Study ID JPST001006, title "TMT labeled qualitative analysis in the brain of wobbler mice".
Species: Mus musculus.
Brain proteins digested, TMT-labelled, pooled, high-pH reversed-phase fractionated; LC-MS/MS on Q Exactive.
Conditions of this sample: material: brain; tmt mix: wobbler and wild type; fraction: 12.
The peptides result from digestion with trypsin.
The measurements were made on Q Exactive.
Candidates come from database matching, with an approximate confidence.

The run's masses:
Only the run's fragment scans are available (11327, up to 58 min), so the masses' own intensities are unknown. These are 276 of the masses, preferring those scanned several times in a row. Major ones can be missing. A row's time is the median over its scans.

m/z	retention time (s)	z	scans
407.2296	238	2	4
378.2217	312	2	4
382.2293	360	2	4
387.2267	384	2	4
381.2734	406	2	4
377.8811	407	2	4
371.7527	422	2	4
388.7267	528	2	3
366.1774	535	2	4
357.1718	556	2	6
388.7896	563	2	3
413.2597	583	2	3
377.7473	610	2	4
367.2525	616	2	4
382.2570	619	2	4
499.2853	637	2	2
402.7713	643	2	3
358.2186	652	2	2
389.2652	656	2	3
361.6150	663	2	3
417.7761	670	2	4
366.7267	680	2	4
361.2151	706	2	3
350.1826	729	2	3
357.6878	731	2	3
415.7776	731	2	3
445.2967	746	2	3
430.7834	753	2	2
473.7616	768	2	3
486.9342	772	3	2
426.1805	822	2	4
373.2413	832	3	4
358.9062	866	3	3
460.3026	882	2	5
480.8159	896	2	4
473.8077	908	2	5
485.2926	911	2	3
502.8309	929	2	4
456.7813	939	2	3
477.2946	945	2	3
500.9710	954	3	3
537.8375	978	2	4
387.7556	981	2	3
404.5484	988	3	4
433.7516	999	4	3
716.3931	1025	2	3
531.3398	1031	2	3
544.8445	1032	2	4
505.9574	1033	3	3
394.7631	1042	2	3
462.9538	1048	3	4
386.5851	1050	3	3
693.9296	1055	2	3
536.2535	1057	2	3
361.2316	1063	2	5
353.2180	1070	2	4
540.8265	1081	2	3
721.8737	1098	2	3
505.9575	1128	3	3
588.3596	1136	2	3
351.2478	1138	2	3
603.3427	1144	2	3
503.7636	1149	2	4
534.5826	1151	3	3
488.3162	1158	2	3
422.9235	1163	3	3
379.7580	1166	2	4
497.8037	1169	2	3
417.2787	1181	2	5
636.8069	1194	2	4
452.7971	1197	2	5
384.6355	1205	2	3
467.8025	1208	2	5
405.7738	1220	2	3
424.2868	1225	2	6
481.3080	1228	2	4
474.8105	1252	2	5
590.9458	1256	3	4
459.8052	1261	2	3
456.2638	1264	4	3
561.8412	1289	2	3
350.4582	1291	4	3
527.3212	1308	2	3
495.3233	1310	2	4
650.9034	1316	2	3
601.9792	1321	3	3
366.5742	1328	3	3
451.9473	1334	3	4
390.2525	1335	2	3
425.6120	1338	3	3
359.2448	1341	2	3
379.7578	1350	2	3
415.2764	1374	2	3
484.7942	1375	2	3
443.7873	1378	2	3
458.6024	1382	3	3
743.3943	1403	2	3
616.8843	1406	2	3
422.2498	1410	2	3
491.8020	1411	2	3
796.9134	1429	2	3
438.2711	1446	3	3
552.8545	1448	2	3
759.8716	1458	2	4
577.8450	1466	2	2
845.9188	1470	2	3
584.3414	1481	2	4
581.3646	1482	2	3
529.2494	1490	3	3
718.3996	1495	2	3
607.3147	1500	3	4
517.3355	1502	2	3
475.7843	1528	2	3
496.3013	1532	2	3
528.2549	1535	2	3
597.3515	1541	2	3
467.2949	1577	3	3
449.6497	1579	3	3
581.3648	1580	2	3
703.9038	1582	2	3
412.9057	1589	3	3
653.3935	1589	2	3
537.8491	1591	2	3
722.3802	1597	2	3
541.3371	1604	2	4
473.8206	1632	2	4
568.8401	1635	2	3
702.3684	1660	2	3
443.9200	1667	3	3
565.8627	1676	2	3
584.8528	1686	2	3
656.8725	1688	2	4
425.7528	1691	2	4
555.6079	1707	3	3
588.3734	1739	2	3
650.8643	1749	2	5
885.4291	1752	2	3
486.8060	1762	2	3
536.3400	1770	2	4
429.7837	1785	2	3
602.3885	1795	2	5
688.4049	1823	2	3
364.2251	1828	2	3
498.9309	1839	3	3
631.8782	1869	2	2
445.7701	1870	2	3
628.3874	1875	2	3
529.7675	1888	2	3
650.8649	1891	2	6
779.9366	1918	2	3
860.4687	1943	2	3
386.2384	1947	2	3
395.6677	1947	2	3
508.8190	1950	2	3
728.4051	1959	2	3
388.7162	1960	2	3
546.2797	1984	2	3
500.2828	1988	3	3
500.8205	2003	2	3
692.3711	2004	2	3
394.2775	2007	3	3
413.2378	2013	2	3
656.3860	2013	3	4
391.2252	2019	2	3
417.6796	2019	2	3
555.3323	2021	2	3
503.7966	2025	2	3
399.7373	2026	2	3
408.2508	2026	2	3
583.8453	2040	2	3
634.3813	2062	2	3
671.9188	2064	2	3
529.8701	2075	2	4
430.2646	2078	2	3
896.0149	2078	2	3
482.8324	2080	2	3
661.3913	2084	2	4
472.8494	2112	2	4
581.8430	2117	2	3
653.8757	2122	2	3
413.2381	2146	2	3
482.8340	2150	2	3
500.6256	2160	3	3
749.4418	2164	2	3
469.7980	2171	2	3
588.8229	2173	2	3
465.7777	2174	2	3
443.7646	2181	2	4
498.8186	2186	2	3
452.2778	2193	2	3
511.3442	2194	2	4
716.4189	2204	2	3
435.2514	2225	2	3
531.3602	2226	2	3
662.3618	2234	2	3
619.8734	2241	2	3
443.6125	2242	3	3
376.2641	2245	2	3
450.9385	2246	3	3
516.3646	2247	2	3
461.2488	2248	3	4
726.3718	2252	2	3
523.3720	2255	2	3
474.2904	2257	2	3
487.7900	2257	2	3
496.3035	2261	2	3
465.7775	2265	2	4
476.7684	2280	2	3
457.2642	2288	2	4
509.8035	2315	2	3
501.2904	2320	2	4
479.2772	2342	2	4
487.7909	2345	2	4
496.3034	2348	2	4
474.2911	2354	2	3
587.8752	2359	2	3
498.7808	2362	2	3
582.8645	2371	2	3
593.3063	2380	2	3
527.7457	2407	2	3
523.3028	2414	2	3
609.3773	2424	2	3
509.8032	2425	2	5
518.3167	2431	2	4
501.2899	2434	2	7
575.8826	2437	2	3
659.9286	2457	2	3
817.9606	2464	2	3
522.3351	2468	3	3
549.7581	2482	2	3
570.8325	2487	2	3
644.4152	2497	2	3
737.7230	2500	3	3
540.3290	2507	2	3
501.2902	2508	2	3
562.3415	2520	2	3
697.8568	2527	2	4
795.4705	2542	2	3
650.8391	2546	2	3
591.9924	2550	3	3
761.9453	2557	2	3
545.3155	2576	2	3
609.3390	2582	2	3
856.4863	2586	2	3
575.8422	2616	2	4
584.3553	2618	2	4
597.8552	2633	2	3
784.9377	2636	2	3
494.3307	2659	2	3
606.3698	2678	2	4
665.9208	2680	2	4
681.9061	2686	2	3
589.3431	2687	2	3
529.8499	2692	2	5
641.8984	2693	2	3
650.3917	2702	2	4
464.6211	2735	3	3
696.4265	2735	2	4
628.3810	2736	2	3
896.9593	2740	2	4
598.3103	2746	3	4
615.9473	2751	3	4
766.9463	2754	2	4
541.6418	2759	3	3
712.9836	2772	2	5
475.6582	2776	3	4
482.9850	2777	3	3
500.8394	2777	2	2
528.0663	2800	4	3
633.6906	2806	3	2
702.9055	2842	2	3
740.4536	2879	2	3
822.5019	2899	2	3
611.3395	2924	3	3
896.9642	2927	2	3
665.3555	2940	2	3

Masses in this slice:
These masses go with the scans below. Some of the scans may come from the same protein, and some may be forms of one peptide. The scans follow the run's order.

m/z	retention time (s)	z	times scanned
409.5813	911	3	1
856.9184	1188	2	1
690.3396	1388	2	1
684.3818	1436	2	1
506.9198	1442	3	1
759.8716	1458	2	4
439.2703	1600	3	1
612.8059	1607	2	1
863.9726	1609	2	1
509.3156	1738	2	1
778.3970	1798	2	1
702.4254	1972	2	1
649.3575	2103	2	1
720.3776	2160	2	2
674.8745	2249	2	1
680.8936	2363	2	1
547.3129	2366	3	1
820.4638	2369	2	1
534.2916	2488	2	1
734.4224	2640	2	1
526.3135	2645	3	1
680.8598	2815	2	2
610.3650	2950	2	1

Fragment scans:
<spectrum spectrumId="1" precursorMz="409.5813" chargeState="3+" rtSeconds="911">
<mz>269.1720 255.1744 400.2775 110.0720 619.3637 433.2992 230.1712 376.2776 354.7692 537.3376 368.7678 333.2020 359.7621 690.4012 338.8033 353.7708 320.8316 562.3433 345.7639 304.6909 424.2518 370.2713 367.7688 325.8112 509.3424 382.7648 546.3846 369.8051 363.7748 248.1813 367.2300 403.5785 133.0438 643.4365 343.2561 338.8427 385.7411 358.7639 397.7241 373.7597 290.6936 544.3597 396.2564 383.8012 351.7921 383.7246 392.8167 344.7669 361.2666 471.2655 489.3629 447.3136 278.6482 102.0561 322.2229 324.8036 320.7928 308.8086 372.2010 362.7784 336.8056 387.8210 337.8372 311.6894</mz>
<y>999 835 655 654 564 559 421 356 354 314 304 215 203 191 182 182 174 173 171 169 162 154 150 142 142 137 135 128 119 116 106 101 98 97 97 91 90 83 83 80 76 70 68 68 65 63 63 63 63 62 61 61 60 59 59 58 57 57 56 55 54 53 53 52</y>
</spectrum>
First choice: [+229.1629]-LGHAGEGK[+229.1629]
Confidence: secure
Ions assigned: y1 = 376.28, y2 = 433.30, y3 = 562.34, y4 = 619.36, y5 = 690.40, b1 = 343.26, b2 = 400.28, b3 = 537.34, b3++ = 269.17, b4++ = 304.69, b5++ = 333.20, b6++ = 397.72, a3 = 509.34, prec-H2O+++ = 403.58, imm(E) = 102.06, imm(H) = 110.07, whole tag = 230.17

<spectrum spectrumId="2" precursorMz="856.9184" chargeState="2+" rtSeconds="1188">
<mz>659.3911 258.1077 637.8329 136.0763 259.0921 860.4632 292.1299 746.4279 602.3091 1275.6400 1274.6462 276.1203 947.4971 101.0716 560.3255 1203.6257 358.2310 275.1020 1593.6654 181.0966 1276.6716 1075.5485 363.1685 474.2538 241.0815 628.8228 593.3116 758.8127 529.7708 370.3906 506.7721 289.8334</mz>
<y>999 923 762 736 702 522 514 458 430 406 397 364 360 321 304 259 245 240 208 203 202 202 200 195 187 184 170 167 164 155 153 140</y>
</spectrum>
First choice: [+229.1629]-QTTVSNSQQAYQE
Confidence: secure
Ions assigned: y2 = 276.12, b1 = 358.23, b3 = 560.33, b4 = 659.39, b5 = 746.43, b6 = 860.46, b7 = 947.50, b8 = 1075.55, b9 = 1203.63, b10 = 1274.65, y2-H2O = 258.11, y2-NH3 = 259.09, internal-YQ = 292.13, internal-QAY = 363.17, imm(Q) = 101.07, imm(Y) = 136.08, b10 M+1 = 1275.64

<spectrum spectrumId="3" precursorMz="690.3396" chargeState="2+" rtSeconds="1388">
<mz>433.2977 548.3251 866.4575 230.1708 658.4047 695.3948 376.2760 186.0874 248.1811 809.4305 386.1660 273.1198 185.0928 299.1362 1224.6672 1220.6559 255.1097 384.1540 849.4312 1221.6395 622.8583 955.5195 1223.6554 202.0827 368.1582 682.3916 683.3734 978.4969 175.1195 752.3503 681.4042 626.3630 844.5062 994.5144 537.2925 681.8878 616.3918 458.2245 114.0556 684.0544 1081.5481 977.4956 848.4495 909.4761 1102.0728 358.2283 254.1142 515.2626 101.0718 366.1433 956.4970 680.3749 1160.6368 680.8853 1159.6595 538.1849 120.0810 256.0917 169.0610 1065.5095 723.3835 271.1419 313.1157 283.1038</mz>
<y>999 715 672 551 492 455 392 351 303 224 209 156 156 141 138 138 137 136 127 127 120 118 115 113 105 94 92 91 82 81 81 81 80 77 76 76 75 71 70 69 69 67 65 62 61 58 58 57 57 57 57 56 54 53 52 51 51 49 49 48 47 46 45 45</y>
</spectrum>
First choice: [+42.0106]-AANSQGNFDGK[+229.1629]
Confidence: secure
Ions assigned: y1 = 376.28, y2 = 433.30, y3 = 548.33, y4 = 695.39, y5 = 809.43, y6 = 866.46, y7 = 994.51, y8 = 1081.55, b1 = 114.06, b2 = 185.09, b3 = 299.14, b4 = 386.17, y6-H2O = 848.45, y6-NH3 = 849.43, y7-NH3 = 977.50, b4-H2O = 368.16, a3 = 271.14, internal-AN = 186.09, internal-NS = 202.08, internal-ANS-H2O = 255.11, internal-ANS = 273.12, imm(Q) = 101.07, imm(F) = 120.08, whole tag = 230.17

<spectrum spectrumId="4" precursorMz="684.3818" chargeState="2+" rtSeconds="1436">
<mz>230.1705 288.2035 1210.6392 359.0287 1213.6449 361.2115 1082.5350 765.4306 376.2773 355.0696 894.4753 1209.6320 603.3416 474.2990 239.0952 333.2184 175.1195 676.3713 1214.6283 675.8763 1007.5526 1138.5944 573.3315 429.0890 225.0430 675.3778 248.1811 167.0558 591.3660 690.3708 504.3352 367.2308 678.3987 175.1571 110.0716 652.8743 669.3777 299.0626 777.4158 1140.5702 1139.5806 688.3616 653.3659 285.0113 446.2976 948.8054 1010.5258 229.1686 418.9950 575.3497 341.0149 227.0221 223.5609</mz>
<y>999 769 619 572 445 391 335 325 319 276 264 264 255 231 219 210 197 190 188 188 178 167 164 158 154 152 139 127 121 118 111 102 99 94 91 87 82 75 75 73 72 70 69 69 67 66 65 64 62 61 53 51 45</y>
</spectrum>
First choice: [+229.1629]-MLESSSQK[+229.1629]
Confidence: secure
Ions assigned: y1 = 376.28, y2 = 504.34, y3 = 591.37, y4 = 678.40, y5 = 765.43, y6 = 894.48, y7 = 1007.55, b1 = 361.21, b2 = 474.30, b3 = 603.34, b4 = 690.37, a1 = 333.22, a2 = 446.30, a3 = 575.35, prec-H2O++ = 675.38, prec-NH3++ = 675.88, whole tag = 230.17

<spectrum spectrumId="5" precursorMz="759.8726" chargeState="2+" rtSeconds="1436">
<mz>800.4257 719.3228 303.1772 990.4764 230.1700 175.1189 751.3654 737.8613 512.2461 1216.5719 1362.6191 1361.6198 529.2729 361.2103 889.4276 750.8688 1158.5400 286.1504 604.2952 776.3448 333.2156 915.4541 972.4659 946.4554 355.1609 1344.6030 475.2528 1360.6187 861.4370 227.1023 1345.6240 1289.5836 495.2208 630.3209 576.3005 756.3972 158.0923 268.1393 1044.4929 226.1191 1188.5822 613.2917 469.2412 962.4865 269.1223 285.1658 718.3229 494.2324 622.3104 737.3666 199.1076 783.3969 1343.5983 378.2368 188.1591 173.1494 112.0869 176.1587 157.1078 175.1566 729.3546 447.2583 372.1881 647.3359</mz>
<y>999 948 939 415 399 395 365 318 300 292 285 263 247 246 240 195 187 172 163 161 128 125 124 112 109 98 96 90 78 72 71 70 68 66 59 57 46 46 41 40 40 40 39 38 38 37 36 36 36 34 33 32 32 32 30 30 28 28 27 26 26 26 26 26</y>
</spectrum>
First choice: [+229.1629]-MNEDGLTPEQR
Confidence: secure
Ions assigned: y1 = 175.12, y2 = 303.18, y4 = 529.27, y5 = 630.32, y7 = 800.43, y8 = 915.45, y9 = 1044.49, y10 = 1158.54, b1 = 361.21, b2 = 475.25, b3 = 604.30, b4 = 719.32, b5 = 776.34, b6 = 889.43, b7 = 990.48, b9 = 1216.57, y1-H2O = 157.11, y1-NH3 = 158.09, y2-H2O = 285.17, y2-NH3 = 286.15, y4-NH3 = 512.25, y5-NH3 = 613.29, y7-NH3 = 783.40, b7-H2O = 972.47, a1 = 333.22, a2 = 447.26, a3 = 576.30, a6 = 861.44, a7 = 962.49, a9 = 1188.58, prec-H2O++ = 750.87, prec-NH3++ = 751.37, internal-TP = 199.11, internal-PE = 227.10, internal-PEQ = 355.16, imm(R-NH3) = 112.09, whole tag = 230.17

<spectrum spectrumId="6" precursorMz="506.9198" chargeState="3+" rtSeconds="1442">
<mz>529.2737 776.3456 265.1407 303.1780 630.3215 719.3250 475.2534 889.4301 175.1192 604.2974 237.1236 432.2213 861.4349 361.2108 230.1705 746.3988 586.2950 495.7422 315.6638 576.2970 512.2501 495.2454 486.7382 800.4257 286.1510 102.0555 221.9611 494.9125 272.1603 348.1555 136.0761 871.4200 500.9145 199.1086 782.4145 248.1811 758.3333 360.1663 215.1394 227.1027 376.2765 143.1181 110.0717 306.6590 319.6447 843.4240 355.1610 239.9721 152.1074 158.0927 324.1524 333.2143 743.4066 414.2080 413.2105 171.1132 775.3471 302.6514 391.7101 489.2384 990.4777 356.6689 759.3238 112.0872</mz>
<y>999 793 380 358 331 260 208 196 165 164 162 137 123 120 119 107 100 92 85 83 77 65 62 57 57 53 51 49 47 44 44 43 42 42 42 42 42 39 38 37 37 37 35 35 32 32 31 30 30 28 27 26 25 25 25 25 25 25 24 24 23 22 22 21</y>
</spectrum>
The same neutral mass as scan 5, in a different charge state and at about the same time. Recurring here: scan 5's b5, b6, b7, y1, y2, y4, y5 and y7.
First choice: [+229.1629]-MNEDGLTPEQR
Confidence: secure
Ions assigned: y1 = 175.12, y2 = 303.18, y3 = 432.22, y4 = 529.27, y4++ = 265.14, y5 = 630.32, y5++ = 315.66, y6 = 743.41, y7 = 800.43, b1 = 361.21, b2 = 475.25, b3 = 604.30, b4 = 719.33, b5 = 776.35, b6 = 889.43, b7 = 990.48, y1-NH3 = 158.09, y2-NH3 = 286.15, y3-H2O = 414.21, y4-NH3 = 512.25, y5-H2O++ = 306.66, y7-H2O = 782.41, y7-H2O++ = 391.71, b5-H2O = 758.33, b5-NH3 = 759.32, b6-H2O = 871.42, a1 = 333.21, a3 = 576.30, a6 = 861.43, prec-H2O+++ = 500.91, internal-GL-CO = 143.12, internal-GL = 171.11, internal-TP = 199.11, internal-LT = 215.14, internal-PE = 227.10, internal-GLT = 272.16, internal-PEQ = 355.16, imm(E) = 102.06, imm(R-NH3) = 112.09, whole tag = 230.17

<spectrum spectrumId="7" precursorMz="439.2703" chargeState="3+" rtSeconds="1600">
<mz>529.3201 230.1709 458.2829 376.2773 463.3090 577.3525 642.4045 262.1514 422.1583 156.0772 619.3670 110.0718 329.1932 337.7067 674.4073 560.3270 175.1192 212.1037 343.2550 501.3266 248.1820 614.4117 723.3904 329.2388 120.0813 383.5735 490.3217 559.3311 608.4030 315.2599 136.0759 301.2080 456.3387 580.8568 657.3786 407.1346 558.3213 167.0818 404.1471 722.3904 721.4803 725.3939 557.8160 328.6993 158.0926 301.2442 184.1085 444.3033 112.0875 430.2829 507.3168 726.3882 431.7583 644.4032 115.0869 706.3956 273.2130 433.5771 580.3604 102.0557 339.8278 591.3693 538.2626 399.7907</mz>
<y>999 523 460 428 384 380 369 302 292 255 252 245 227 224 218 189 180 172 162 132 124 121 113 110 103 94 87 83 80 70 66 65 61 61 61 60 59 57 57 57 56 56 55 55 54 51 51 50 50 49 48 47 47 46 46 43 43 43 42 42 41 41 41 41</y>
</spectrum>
First choice: [+229.1629]-VEAIPNSK[+229.1629]
Confidence: secure
Ions assigned: y1 = 376.28, y2 = 463.31, y3 = 577.35, y4 = 674.41, y4++ = 337.71, b1 = 329.24, b2 = 458.28, b3 = 529.32, b4 = 642.40, y3-NH3 = 560.33, y4-NH3 = 657.38, y4-H2O++ = 328.70, y4-NH3++ = 329.19, a1 = 301.24, a2 = 430.28, a3 = 501.33, a4 = 614.41, internal-PN-CO = 184.11, internal-PN = 212.10, imm(E) = 102.06, whole tag = 230.17

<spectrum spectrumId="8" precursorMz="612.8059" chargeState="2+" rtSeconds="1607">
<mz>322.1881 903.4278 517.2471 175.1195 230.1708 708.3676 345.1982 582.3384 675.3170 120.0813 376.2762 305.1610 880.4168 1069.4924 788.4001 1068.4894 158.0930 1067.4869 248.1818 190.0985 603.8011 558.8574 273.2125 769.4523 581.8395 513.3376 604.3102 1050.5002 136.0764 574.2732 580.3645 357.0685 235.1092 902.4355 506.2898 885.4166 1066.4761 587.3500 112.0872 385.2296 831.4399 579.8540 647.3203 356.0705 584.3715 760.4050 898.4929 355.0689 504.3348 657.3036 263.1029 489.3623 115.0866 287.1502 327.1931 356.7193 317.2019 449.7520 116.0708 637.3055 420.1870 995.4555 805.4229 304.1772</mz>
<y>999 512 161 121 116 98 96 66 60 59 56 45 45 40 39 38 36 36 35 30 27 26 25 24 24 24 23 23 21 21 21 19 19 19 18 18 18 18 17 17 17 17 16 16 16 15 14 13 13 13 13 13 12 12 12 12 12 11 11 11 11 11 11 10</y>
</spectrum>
First choice: [+229.1629]-N[+0.9840]GDGTIDFR
Confidence: secure
Ions assigned: y1 = 175.12, y2 = 322.19, y6 = 708.37, y8 = 880.42, b1 = 345.20, b3 = 517.25, b4 = 574.27, b5 = 675.32, b6 = 788.40, b7 = 903.43, b8 = 1050.50, y1-NH3 = 158.09, y2-H2O = 304.18, y2-NH3 = 305.16, y3-NH3 = 420.19, b5-H2O = 657.30, b7-H2O = 885.42, a1 = 317.20, a5 = 647.32, a6 = 760.41, prec-H2O++ = 603.80, internal-DF-CO = 235.11, internal-DF = 263.10, imm(R-NH3) = 112.09, imm(F) = 120.08, whole tag = 230.17

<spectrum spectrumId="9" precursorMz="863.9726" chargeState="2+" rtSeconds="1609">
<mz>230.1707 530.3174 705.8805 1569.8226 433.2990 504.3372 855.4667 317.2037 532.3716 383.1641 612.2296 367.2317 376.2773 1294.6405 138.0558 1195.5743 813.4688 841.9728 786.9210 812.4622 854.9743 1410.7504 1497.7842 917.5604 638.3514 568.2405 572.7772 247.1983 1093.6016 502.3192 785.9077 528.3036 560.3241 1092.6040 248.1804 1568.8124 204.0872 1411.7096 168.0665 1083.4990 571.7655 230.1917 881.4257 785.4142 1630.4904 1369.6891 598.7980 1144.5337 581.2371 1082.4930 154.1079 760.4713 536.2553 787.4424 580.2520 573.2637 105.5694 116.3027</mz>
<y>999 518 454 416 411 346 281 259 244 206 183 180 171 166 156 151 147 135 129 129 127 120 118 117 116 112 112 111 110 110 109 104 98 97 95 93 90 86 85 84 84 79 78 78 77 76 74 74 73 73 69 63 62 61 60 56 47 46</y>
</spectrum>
First choice: no confident match

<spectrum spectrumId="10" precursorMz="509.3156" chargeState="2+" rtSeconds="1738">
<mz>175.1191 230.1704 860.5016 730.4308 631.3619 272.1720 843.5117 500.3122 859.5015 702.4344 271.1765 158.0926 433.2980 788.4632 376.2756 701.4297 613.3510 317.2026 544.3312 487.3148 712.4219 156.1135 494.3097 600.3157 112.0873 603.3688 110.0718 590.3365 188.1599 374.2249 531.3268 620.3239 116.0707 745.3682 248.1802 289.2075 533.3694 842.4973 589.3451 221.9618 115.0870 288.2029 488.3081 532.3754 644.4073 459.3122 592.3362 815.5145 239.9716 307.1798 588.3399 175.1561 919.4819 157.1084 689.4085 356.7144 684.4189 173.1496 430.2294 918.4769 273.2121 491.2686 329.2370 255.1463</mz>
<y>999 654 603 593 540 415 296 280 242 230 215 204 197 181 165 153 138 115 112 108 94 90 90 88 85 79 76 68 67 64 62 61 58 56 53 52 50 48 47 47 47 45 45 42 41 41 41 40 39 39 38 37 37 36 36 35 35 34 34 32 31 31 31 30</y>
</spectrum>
First choice: [+229.1629]-SGLGSVLR
Confidence: secure
Ions assigned: y1 = 175.12, y2 = 288.20, y5 = 531.33, y6 = 644.41, y7 = 701.43, b1 = 317.20, b2 = 374.22, b3 = 487.31, b4 = 544.33, b5 = 631.36, b6 = 730.43, b7 = 843.51, y1-H2O = 157.11, y1-NH3 = 158.09, y2-NH3 = 271.18, b5-H2O = 613.35, b6-H2O = 712.42, a1 = 289.21, a3 = 459.31, a5 = 603.37, a6 = 702.43, a7 = 815.51, prec-H2O++ = 500.31, imm(R-NH3) = 112.09, whole tag = 230.17

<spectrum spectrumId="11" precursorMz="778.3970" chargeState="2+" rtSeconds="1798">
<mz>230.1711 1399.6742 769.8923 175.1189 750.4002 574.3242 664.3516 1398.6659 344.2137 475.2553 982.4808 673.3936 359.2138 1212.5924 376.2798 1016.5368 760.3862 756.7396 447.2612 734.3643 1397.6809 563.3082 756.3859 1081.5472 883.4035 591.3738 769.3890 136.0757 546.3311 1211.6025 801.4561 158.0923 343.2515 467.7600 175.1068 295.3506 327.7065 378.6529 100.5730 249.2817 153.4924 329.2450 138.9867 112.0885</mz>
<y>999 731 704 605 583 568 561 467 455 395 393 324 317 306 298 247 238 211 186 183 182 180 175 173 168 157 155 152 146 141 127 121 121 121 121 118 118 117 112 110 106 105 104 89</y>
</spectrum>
First choice: [+229.1629]-NMVVQTNMYAR
Confidence: secure
Ions assigned: y1 = 175.12, y7 = 883.40, y8 = 982.48, y9 = 1081.55, y10 = 1212.59, b1 = 344.21, b2 = 475.26, b3 = 574.32, b4 = 673.39, b5 = 801.46, b7 = 1016.54, y1-NH3 = 158.09, a2 = 447.26, a3 = 546.33, prec-H2O++ = 769.39, prec-NH3++ = 769.89, imm(R-NH3) = 112.09, imm(Y) = 136.08, whole tag = 230.17

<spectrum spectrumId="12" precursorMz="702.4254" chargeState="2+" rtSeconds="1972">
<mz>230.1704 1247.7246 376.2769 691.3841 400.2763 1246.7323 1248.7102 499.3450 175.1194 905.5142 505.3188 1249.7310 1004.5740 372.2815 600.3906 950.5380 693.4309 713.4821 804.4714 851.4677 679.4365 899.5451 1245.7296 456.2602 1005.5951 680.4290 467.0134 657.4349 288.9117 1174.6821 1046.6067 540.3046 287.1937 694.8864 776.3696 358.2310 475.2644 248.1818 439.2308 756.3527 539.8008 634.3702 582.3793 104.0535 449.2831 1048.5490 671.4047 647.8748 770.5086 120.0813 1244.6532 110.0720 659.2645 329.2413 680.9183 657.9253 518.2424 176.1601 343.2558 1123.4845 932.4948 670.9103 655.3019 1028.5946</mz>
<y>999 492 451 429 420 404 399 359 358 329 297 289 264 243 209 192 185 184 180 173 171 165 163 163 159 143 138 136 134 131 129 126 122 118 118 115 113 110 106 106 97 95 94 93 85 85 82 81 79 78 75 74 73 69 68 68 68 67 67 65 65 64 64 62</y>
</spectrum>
First choice: [+229.1629]-GIVTIGEEK[+229.1629]
Confidence: secure
Ions assigned: y1 = 376.28, y2 = 505.32, y3 = 634.37, y4 = 691.38, y5 = 804.47, y6 = 905.51, y7 = 1004.57, b1 = 287.19, b2 = 400.28, b3 = 499.35, b4 = 600.39, b5 = 713.48, b6 = 770.51, b7 = 899.55, b8 = 1028.59, b4-H2O = 582.38, a2 = 372.28, prec-H2O++ = 693.43, whole tag = 230.17

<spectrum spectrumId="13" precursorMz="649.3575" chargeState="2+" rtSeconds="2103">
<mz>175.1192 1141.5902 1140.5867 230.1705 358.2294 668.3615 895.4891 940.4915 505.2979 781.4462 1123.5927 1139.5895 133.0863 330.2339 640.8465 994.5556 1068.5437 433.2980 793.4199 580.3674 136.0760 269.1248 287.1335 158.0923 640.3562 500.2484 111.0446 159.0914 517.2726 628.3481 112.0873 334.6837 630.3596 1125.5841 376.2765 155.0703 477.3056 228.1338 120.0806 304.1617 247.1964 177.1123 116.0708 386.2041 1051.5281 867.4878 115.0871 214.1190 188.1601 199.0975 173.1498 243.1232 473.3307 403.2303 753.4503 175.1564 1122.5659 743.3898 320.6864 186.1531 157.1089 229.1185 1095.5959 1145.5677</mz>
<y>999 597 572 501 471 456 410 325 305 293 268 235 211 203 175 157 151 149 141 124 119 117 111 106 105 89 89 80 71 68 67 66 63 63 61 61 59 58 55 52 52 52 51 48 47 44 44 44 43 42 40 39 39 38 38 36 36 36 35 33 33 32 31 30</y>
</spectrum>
First choice: [+229.1629]-QFYINVER
Confidence: secure
Ions assigned: y1 = 175.12, y2 = 304.16, y3 = 403.23, y4 = 517.27, y5 = 630.36, y6 = 793.42, y7 = 940.49, b1 = 358.23, b2 = 505.30, b3 = 668.36, b4 = 781.45, b5 = 895.49, b6 = 994.56, b7 = 1123.59, y1-H2O = 157.11, y1-NH3 = 158.09, y2-NH3 = 287.13, y3-NH3 = 386.20, y4-NH3 = 500.25, a1 = 330.23, a2 = 477.31, a4 = 753.45, a5 = 867.49, prec-H2O++ = 640.36, prec-NH3++ = 640.85, internal-NV = 214.12, internal-IN = 228.13, internal-VE = 229.12, imm(R-NH3) = 112.09, imm(F) = 120.08, imm(Y) = 136.08, whole tag = 230.17

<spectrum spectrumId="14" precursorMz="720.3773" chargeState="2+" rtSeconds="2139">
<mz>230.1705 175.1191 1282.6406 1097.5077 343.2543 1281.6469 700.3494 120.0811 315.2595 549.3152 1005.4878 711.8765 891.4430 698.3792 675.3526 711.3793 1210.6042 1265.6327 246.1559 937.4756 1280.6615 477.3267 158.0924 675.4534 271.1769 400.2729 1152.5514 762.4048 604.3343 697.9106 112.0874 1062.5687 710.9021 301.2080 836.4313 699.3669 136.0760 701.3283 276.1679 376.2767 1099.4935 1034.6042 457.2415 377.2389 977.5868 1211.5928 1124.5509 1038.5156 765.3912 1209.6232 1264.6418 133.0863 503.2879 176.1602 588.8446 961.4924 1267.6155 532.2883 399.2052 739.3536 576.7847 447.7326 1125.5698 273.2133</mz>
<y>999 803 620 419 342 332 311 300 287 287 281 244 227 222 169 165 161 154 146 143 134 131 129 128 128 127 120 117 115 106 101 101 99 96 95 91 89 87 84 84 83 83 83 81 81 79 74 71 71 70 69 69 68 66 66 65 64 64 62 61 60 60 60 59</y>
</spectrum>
First choice: [+229.1629]-IC[+57.0215]TASENFLR
Confidence: secure
Ions assigned: y1 = 175.12, y4 = 549.32, y6 = 765.39, y7 = 836.43, y8 = 937.48, y9 = 1097.51, b1 = 343.25, b2 = 503.29, b3 = 604.33, b5 = 762.40, b6 = 891.44, b7 = 1005.49, b8 = 1152.55, b9 = 1265.63, y1-NH3 = 158.09, y2-NH3 = 271.18, y4-NH3 = 532.29, a1 = 315.26, prec-H2O++ = 711.38, imm(R-NH3) = 112.09, imm(F) = 120.08, whole tag = 230.17, prec-H2O++ M+1 = 711.88

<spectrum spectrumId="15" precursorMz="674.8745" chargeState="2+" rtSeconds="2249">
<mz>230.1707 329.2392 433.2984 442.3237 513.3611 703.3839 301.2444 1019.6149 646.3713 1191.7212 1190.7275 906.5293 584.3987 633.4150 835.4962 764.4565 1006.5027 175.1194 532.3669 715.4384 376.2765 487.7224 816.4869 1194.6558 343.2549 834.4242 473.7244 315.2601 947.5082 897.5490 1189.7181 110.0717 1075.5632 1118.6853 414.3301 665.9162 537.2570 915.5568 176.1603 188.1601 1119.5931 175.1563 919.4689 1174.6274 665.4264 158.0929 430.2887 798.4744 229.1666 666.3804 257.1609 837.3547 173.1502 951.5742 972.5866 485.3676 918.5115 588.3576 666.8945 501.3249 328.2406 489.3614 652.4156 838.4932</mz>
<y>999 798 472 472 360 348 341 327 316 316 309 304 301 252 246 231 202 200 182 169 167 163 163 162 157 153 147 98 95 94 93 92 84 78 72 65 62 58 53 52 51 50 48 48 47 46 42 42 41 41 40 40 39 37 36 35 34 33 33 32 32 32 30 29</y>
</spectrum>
First choice: [+229.1629]-LSASDMLQVR
Confidence: secure
Ions assigned: y1 = 175.12, y5 = 646.37, y8 = 919.47, y9 = 1006.50, b1 = 343.25, b2 = 430.29, b3 = 501.32, b4 = 588.36, b5 = 703.38, b6 = 834.42, b7 = 947.51, b8 = 1075.56, b9 = 1174.63, y1-NH3 = 158.09, y2-NH3 = 257.16, a1 = 315.26, whole tag = 230.17
Further peaks fit a co-eluting peptide: [+229.1629]-VIAAMTVGK[+229.1629] [z=2] - y1 = 376.28, y2 = 433.30, b2 = 442.32, b3 = 513.36, y3 = 532.37, b4 = 584.40, y4 = 633.42, b5 = 715.44, y5 = 764.46, b6 = 816.49, y6 = 835.50, y7 = 906.53, b7 = 915.56, y8 = 1019.61

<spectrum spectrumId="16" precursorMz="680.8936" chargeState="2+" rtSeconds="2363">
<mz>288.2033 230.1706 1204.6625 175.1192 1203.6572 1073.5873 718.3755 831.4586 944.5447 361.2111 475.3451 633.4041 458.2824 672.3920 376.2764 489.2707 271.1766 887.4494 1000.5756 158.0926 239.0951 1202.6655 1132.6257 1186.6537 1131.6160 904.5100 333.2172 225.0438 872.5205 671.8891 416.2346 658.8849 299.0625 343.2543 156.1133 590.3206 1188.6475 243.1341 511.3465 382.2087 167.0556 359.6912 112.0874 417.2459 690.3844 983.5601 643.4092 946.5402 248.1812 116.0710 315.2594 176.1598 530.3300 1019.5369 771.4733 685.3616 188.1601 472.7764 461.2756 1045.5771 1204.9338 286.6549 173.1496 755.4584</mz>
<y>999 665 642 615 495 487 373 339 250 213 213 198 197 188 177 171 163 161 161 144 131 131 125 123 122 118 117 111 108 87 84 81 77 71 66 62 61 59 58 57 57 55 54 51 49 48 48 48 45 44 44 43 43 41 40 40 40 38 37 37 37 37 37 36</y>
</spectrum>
First choice: [+229.1629]-MQTQLLELR
Confidence: secure
Ions assigned: y1 = 175.12, y2 = 288.20, y3 = 417.25, y4 = 530.33, y5 = 643.41, y6 = 771.47, y7 = 872.52, y8 = 1000.58, b1 = 361.21, b2 = 489.27, b3 = 590.32, b4 = 718.38, b5 = 831.46, b6 = 944.54, b7 = 1073.59, y1-NH3 = 158.09, y2-NH3 = 271.18, y8-NH3 = 983.56, a1 = 333.22, a2 = 461.28, a4 = 690.38, prec-H2O++ = 671.89, internal-LE = 243.13, imm(R-NH3) = 112.09, whole tag = 230.17

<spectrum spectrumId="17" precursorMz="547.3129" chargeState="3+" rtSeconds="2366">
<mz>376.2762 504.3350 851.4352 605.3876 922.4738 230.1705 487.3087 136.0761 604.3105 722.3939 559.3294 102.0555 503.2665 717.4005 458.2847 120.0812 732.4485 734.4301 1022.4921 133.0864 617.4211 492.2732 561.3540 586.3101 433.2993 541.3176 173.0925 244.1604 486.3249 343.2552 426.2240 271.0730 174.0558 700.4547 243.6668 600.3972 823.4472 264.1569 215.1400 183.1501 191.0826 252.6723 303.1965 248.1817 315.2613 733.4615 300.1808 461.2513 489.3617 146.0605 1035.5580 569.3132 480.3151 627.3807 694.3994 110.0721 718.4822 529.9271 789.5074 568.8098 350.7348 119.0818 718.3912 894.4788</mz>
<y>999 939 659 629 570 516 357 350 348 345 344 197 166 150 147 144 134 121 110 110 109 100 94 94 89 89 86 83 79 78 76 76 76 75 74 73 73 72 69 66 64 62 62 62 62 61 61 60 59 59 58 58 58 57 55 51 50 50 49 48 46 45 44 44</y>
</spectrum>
First choice: [+229.1629]-LDTYEALTQK[+229.1629]
Confidence: secure
Ions assigned: y1 = 376.28, y2 = 504.34, y2++ = 252.67, y3 = 605.39, y3++ = 303.20, y5 = 789.51, b1 = 343.26, b2 = 458.28, b3 = 559.33, b4 = 722.39, b5 = 851.44, b6 = 922.47, b7 = 1035.56, y2-H2O = 486.32, y2-NH3 = 487.31, y2-NH3++ = 244.16, y4-H2O = 700.45, y4-H2O++ = 350.73, a1 = 315.26, a4 = 694.40, a5 = 823.45, a6 = 894.48, internal-LT = 215.14, imm(E) = 102.06, imm(Y) = 136.08, whole tag = 230.17

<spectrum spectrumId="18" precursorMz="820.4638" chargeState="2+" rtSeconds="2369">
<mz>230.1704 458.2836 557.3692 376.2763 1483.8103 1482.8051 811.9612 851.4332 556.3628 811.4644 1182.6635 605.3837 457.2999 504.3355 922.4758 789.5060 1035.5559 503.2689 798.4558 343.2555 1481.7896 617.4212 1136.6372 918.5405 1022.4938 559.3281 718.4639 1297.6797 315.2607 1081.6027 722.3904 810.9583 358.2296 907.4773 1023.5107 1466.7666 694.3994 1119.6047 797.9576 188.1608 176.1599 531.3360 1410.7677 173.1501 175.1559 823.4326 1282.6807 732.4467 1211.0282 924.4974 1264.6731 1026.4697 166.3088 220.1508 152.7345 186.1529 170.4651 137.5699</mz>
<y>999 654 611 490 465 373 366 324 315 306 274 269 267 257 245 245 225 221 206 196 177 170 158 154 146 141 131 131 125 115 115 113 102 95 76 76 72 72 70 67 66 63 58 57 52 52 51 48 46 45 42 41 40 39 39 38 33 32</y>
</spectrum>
The same neutral mass as scan 17, in a different charge state and at about the same time. Recurring here: that scan's b4, b5, b6, b7, y1, y2, y3 and y5.
First choice: [+229.1629]-LDTYEALTQK[+229.1629]
Confidence: secure
Ions assigned: y1 = 376.28, y2 = 504.34, y3 = 605.38, y4 = 718.46, y5 = 789.51, y6 = 918.54, y7 = 1081.60, y8 = 1182.66, y9 = 1297.68, b1 = 343.26, b2 = 458.28, b3 = 559.33, b4 = 722.39, b5 = 851.43, b6 = 922.48, b7 = 1035.56, b9 = 1264.67, a1 = 315.26, a3 = 531.34, a4 = 694.40, prec-H2O++ = 811.46, prec-NH3++ = 811.96, whole tag = 230.17

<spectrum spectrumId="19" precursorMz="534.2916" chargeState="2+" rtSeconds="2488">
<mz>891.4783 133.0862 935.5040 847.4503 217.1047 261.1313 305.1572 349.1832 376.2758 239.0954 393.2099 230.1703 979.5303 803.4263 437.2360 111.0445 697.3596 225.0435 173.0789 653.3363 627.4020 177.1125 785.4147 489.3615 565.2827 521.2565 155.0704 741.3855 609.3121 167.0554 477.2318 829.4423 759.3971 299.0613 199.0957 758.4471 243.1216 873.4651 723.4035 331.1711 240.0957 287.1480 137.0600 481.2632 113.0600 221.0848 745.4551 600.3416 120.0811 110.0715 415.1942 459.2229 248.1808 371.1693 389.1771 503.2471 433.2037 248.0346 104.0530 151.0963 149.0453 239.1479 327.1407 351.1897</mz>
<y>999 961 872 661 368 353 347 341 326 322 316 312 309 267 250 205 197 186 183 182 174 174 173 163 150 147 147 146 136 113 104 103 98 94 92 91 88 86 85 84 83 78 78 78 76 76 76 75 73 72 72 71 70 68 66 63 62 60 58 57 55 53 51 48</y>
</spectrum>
First choice: no reliable match

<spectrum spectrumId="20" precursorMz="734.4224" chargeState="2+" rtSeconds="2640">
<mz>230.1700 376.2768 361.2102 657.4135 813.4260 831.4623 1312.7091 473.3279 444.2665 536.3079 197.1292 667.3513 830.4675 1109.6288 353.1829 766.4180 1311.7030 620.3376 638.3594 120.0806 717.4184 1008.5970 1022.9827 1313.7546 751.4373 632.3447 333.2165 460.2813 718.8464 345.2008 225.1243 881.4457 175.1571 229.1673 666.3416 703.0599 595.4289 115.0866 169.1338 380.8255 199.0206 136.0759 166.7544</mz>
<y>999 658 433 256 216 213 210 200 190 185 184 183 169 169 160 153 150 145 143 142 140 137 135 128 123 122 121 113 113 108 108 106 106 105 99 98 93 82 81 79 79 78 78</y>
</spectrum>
First choice: [+229.1629]-MVGTVIMMK[+229.1629]
Confidence: favoured
Ions assigned: y1 = 376.28, y3 = 638.36, y4 = 751.44, b1 = 361.21, b2 = 460.28, b5 = 717.42, a1 = 333.22, whole tag = 230.17

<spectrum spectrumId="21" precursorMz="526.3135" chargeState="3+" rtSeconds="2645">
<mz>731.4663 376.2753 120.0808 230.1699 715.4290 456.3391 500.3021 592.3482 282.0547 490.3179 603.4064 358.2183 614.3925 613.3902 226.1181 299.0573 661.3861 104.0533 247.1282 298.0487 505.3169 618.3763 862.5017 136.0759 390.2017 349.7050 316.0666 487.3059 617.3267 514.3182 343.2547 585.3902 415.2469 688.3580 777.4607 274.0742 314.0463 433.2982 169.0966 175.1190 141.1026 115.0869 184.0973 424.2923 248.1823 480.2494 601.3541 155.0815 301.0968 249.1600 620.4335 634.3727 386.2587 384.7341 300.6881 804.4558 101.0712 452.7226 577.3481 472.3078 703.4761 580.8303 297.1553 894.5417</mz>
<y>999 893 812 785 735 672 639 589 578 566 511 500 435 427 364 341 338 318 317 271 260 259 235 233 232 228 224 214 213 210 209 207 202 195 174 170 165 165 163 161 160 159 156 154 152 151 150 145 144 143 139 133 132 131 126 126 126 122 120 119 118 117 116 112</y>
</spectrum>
First choice: [+229.1629]-LIFQMPQNK[+229.1629]
Confidence: secure
Ions assigned: y1 = 376.28, y2 = 490.32, y3 = 618.38, y4 = 715.43, y4++ = 358.22, b1 = 343.25, b2 = 456.34, b3 = 603.41, b4 = 731.47, b5 = 862.50, y2-H2O = 472.31, y3-NH3 = 601.35, y4-NH3++ = 349.71, b3-H2O = 585.39, imm(Q) = 101.07, imm(M) = 104.05, imm(F) = 120.08, whole tag = 230.17

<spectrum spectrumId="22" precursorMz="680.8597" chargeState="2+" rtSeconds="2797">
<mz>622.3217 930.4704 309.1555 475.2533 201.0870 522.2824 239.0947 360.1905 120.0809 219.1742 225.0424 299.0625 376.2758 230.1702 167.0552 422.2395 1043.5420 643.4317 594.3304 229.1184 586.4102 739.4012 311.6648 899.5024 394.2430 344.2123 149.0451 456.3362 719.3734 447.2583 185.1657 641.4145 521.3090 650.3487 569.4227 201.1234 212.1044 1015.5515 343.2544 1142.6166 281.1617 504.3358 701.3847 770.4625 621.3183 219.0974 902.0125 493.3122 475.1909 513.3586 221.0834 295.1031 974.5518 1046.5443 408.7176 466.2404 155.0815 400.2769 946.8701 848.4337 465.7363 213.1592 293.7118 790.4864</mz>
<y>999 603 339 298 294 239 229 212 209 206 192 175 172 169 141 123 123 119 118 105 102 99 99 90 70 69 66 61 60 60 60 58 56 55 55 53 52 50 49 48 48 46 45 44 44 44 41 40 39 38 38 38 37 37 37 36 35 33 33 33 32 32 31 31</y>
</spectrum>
First choice: [+229.1629]-NMFPPNLVEA
Confidence: secure
Ions assigned: y2 = 219.10, y7 = 739.40, b1 = 344.21, b2 = 475.25, b3 = 622.32, b4 = 719.37, b6 = 930.47, b8 = 1142.62, y2-H2O = 201.09, a2 = 447.26, a3 = 594.33, internal-LV-CO = 185.17, internal-VE-CO = 201.12, internal-PN = 212.10, internal-LV = 213.16, internal-VE = 229.12, internal-PPN = 309.16, internal-PPNL = 422.24, internal-PPNLV = 521.31, internal-PPNLVE = 650.35, imm(F) = 120.08, whole tag = 230.17

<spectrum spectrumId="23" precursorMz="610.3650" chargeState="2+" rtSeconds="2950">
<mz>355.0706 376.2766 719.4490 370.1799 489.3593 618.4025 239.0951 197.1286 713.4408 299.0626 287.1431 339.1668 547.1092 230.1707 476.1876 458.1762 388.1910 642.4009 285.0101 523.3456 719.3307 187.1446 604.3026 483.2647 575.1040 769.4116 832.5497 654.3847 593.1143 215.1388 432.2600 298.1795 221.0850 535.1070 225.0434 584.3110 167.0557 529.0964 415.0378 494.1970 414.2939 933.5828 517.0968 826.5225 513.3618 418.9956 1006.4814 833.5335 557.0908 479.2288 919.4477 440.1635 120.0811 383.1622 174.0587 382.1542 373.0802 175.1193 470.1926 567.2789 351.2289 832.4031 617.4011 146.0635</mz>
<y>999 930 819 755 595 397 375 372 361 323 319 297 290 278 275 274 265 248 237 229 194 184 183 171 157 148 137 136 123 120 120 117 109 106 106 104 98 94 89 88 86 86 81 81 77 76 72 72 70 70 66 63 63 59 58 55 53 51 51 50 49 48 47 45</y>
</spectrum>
First choice: [+42.0106]-MITLTELK[+229.1629]
Confidence: secure
Ions assigned: y1 = 376.28, y2 = 489.36, y3 = 618.40, y4 = 719.45, y6 = 933.58, b1 = 174.06, b2 = 287.14, b3 = 388.19, b3-H2O = 370.18, b4-H2O = 483.26, b5-H2O = 584.31, a1 = 146.06, whole tag = 230.17
Further peaks fit a co-eluting peptide: [+229.1629]-LAVEALSSLDGDLSGR [z=3] - y1 = 175.12, b2 = 414.29, y4 = 432.26, b3 = 513.36, y6 = 604.30, b4 = 642.40, b5 = 713.44, y7 = 719.33, b6 = 826.52, y9 = 919.45, y10 = 1006.48

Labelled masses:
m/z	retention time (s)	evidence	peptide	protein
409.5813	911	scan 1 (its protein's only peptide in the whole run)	[+229.1629]-LGHAGEGK[+229.1629]	Hycc2 (rests on one peptide)
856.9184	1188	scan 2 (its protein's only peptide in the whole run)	[+229.1629]-QTTVSNSQQAYQE	Ywhab (rests on one peptide)
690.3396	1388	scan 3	[+42.0106]-AANSQGNFDGK[+229.1629]	Fundc2
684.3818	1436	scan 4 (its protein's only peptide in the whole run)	[+229.1629]-MLESSSQK[+229.1629]	Emc4 (rests on one peptide)
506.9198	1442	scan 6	[+229.1629]-MNEDGLTPEQR	Vsnl1
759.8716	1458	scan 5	[+229.1629]-MNEDGLTPEQR	Vsnl1
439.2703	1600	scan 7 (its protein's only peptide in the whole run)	[+229.1629]-VEAIPNSK[+229.1629]	Slc1a4 (rests on one peptide)
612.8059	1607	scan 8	[+229.1629]-N[+0.9840]GDGTIDFR	Vsnl1 (or a close relative)
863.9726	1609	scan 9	no label	-
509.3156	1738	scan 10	[+229.1629]-SGLGSVLR	Gripap1
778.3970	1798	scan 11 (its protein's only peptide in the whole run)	[+229.1629]-NMVVQTNMYAR	Pgbd5 (rests on one peptide)
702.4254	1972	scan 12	[+229.1629]-GIVTIGEEK[+229.1629]	Gpm6a
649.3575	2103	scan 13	[+229.1629]-QFYINVER	Eif4a1 (or a close relative)
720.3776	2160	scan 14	[+229.1629]-IC[+57.0215]TASENFLR	Gpm6a
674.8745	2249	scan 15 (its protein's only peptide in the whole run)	[+229.1629]-LSASDMLQVR	Wdr48 (rests on one peptide)
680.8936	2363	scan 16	[+229.1629]-MQTQLLELR	Gripap1
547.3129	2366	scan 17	[+229.1629]-LDTYEALTQK[+229.1629]	Tfrc
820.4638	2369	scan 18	[+229.1629]-LDTYEALTQK[+229.1629]	Tfrc
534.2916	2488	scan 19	no label	-
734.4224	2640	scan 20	[+229.1629]-MVGTVIMMK[+229.1629] (uncertain)	Vsnl1, if the peptide is right
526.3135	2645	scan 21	[+229.1629]-LIFQMPQNK[+229.1629]	Iqgap1 (or a close relative)
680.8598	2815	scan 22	[+229.1629]-NMFPPNLVEA	Slc1a3 (or a close relative)
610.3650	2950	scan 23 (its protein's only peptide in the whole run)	[+42.0106]-MITLTELK[+229.1629]	Lrrc8b (rests on one peptide)

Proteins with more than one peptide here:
- Scans 5, 6 and 8: 2 peptides of Visinin-like protein 1 (Vsnl1, P62761). These scans cover residues 75-83 and 140-150 of its 191 residues. 1 of the peptides could also come from a close relative. Scan 20 may belong here too.
- Scans 10 and 16: 2 peptides of GRIP1-associated protein 1 (Gripap1, Q8VD04). These scans cover residues 13-21 and 736-743 of its 806 residues.
- Scans 12 and 14: 2 peptides of Neuronal membrane glycoprotein M6-a (Gpm6a, P35802). These scans cover residues 181-189 and 191-200 of its 278 residues.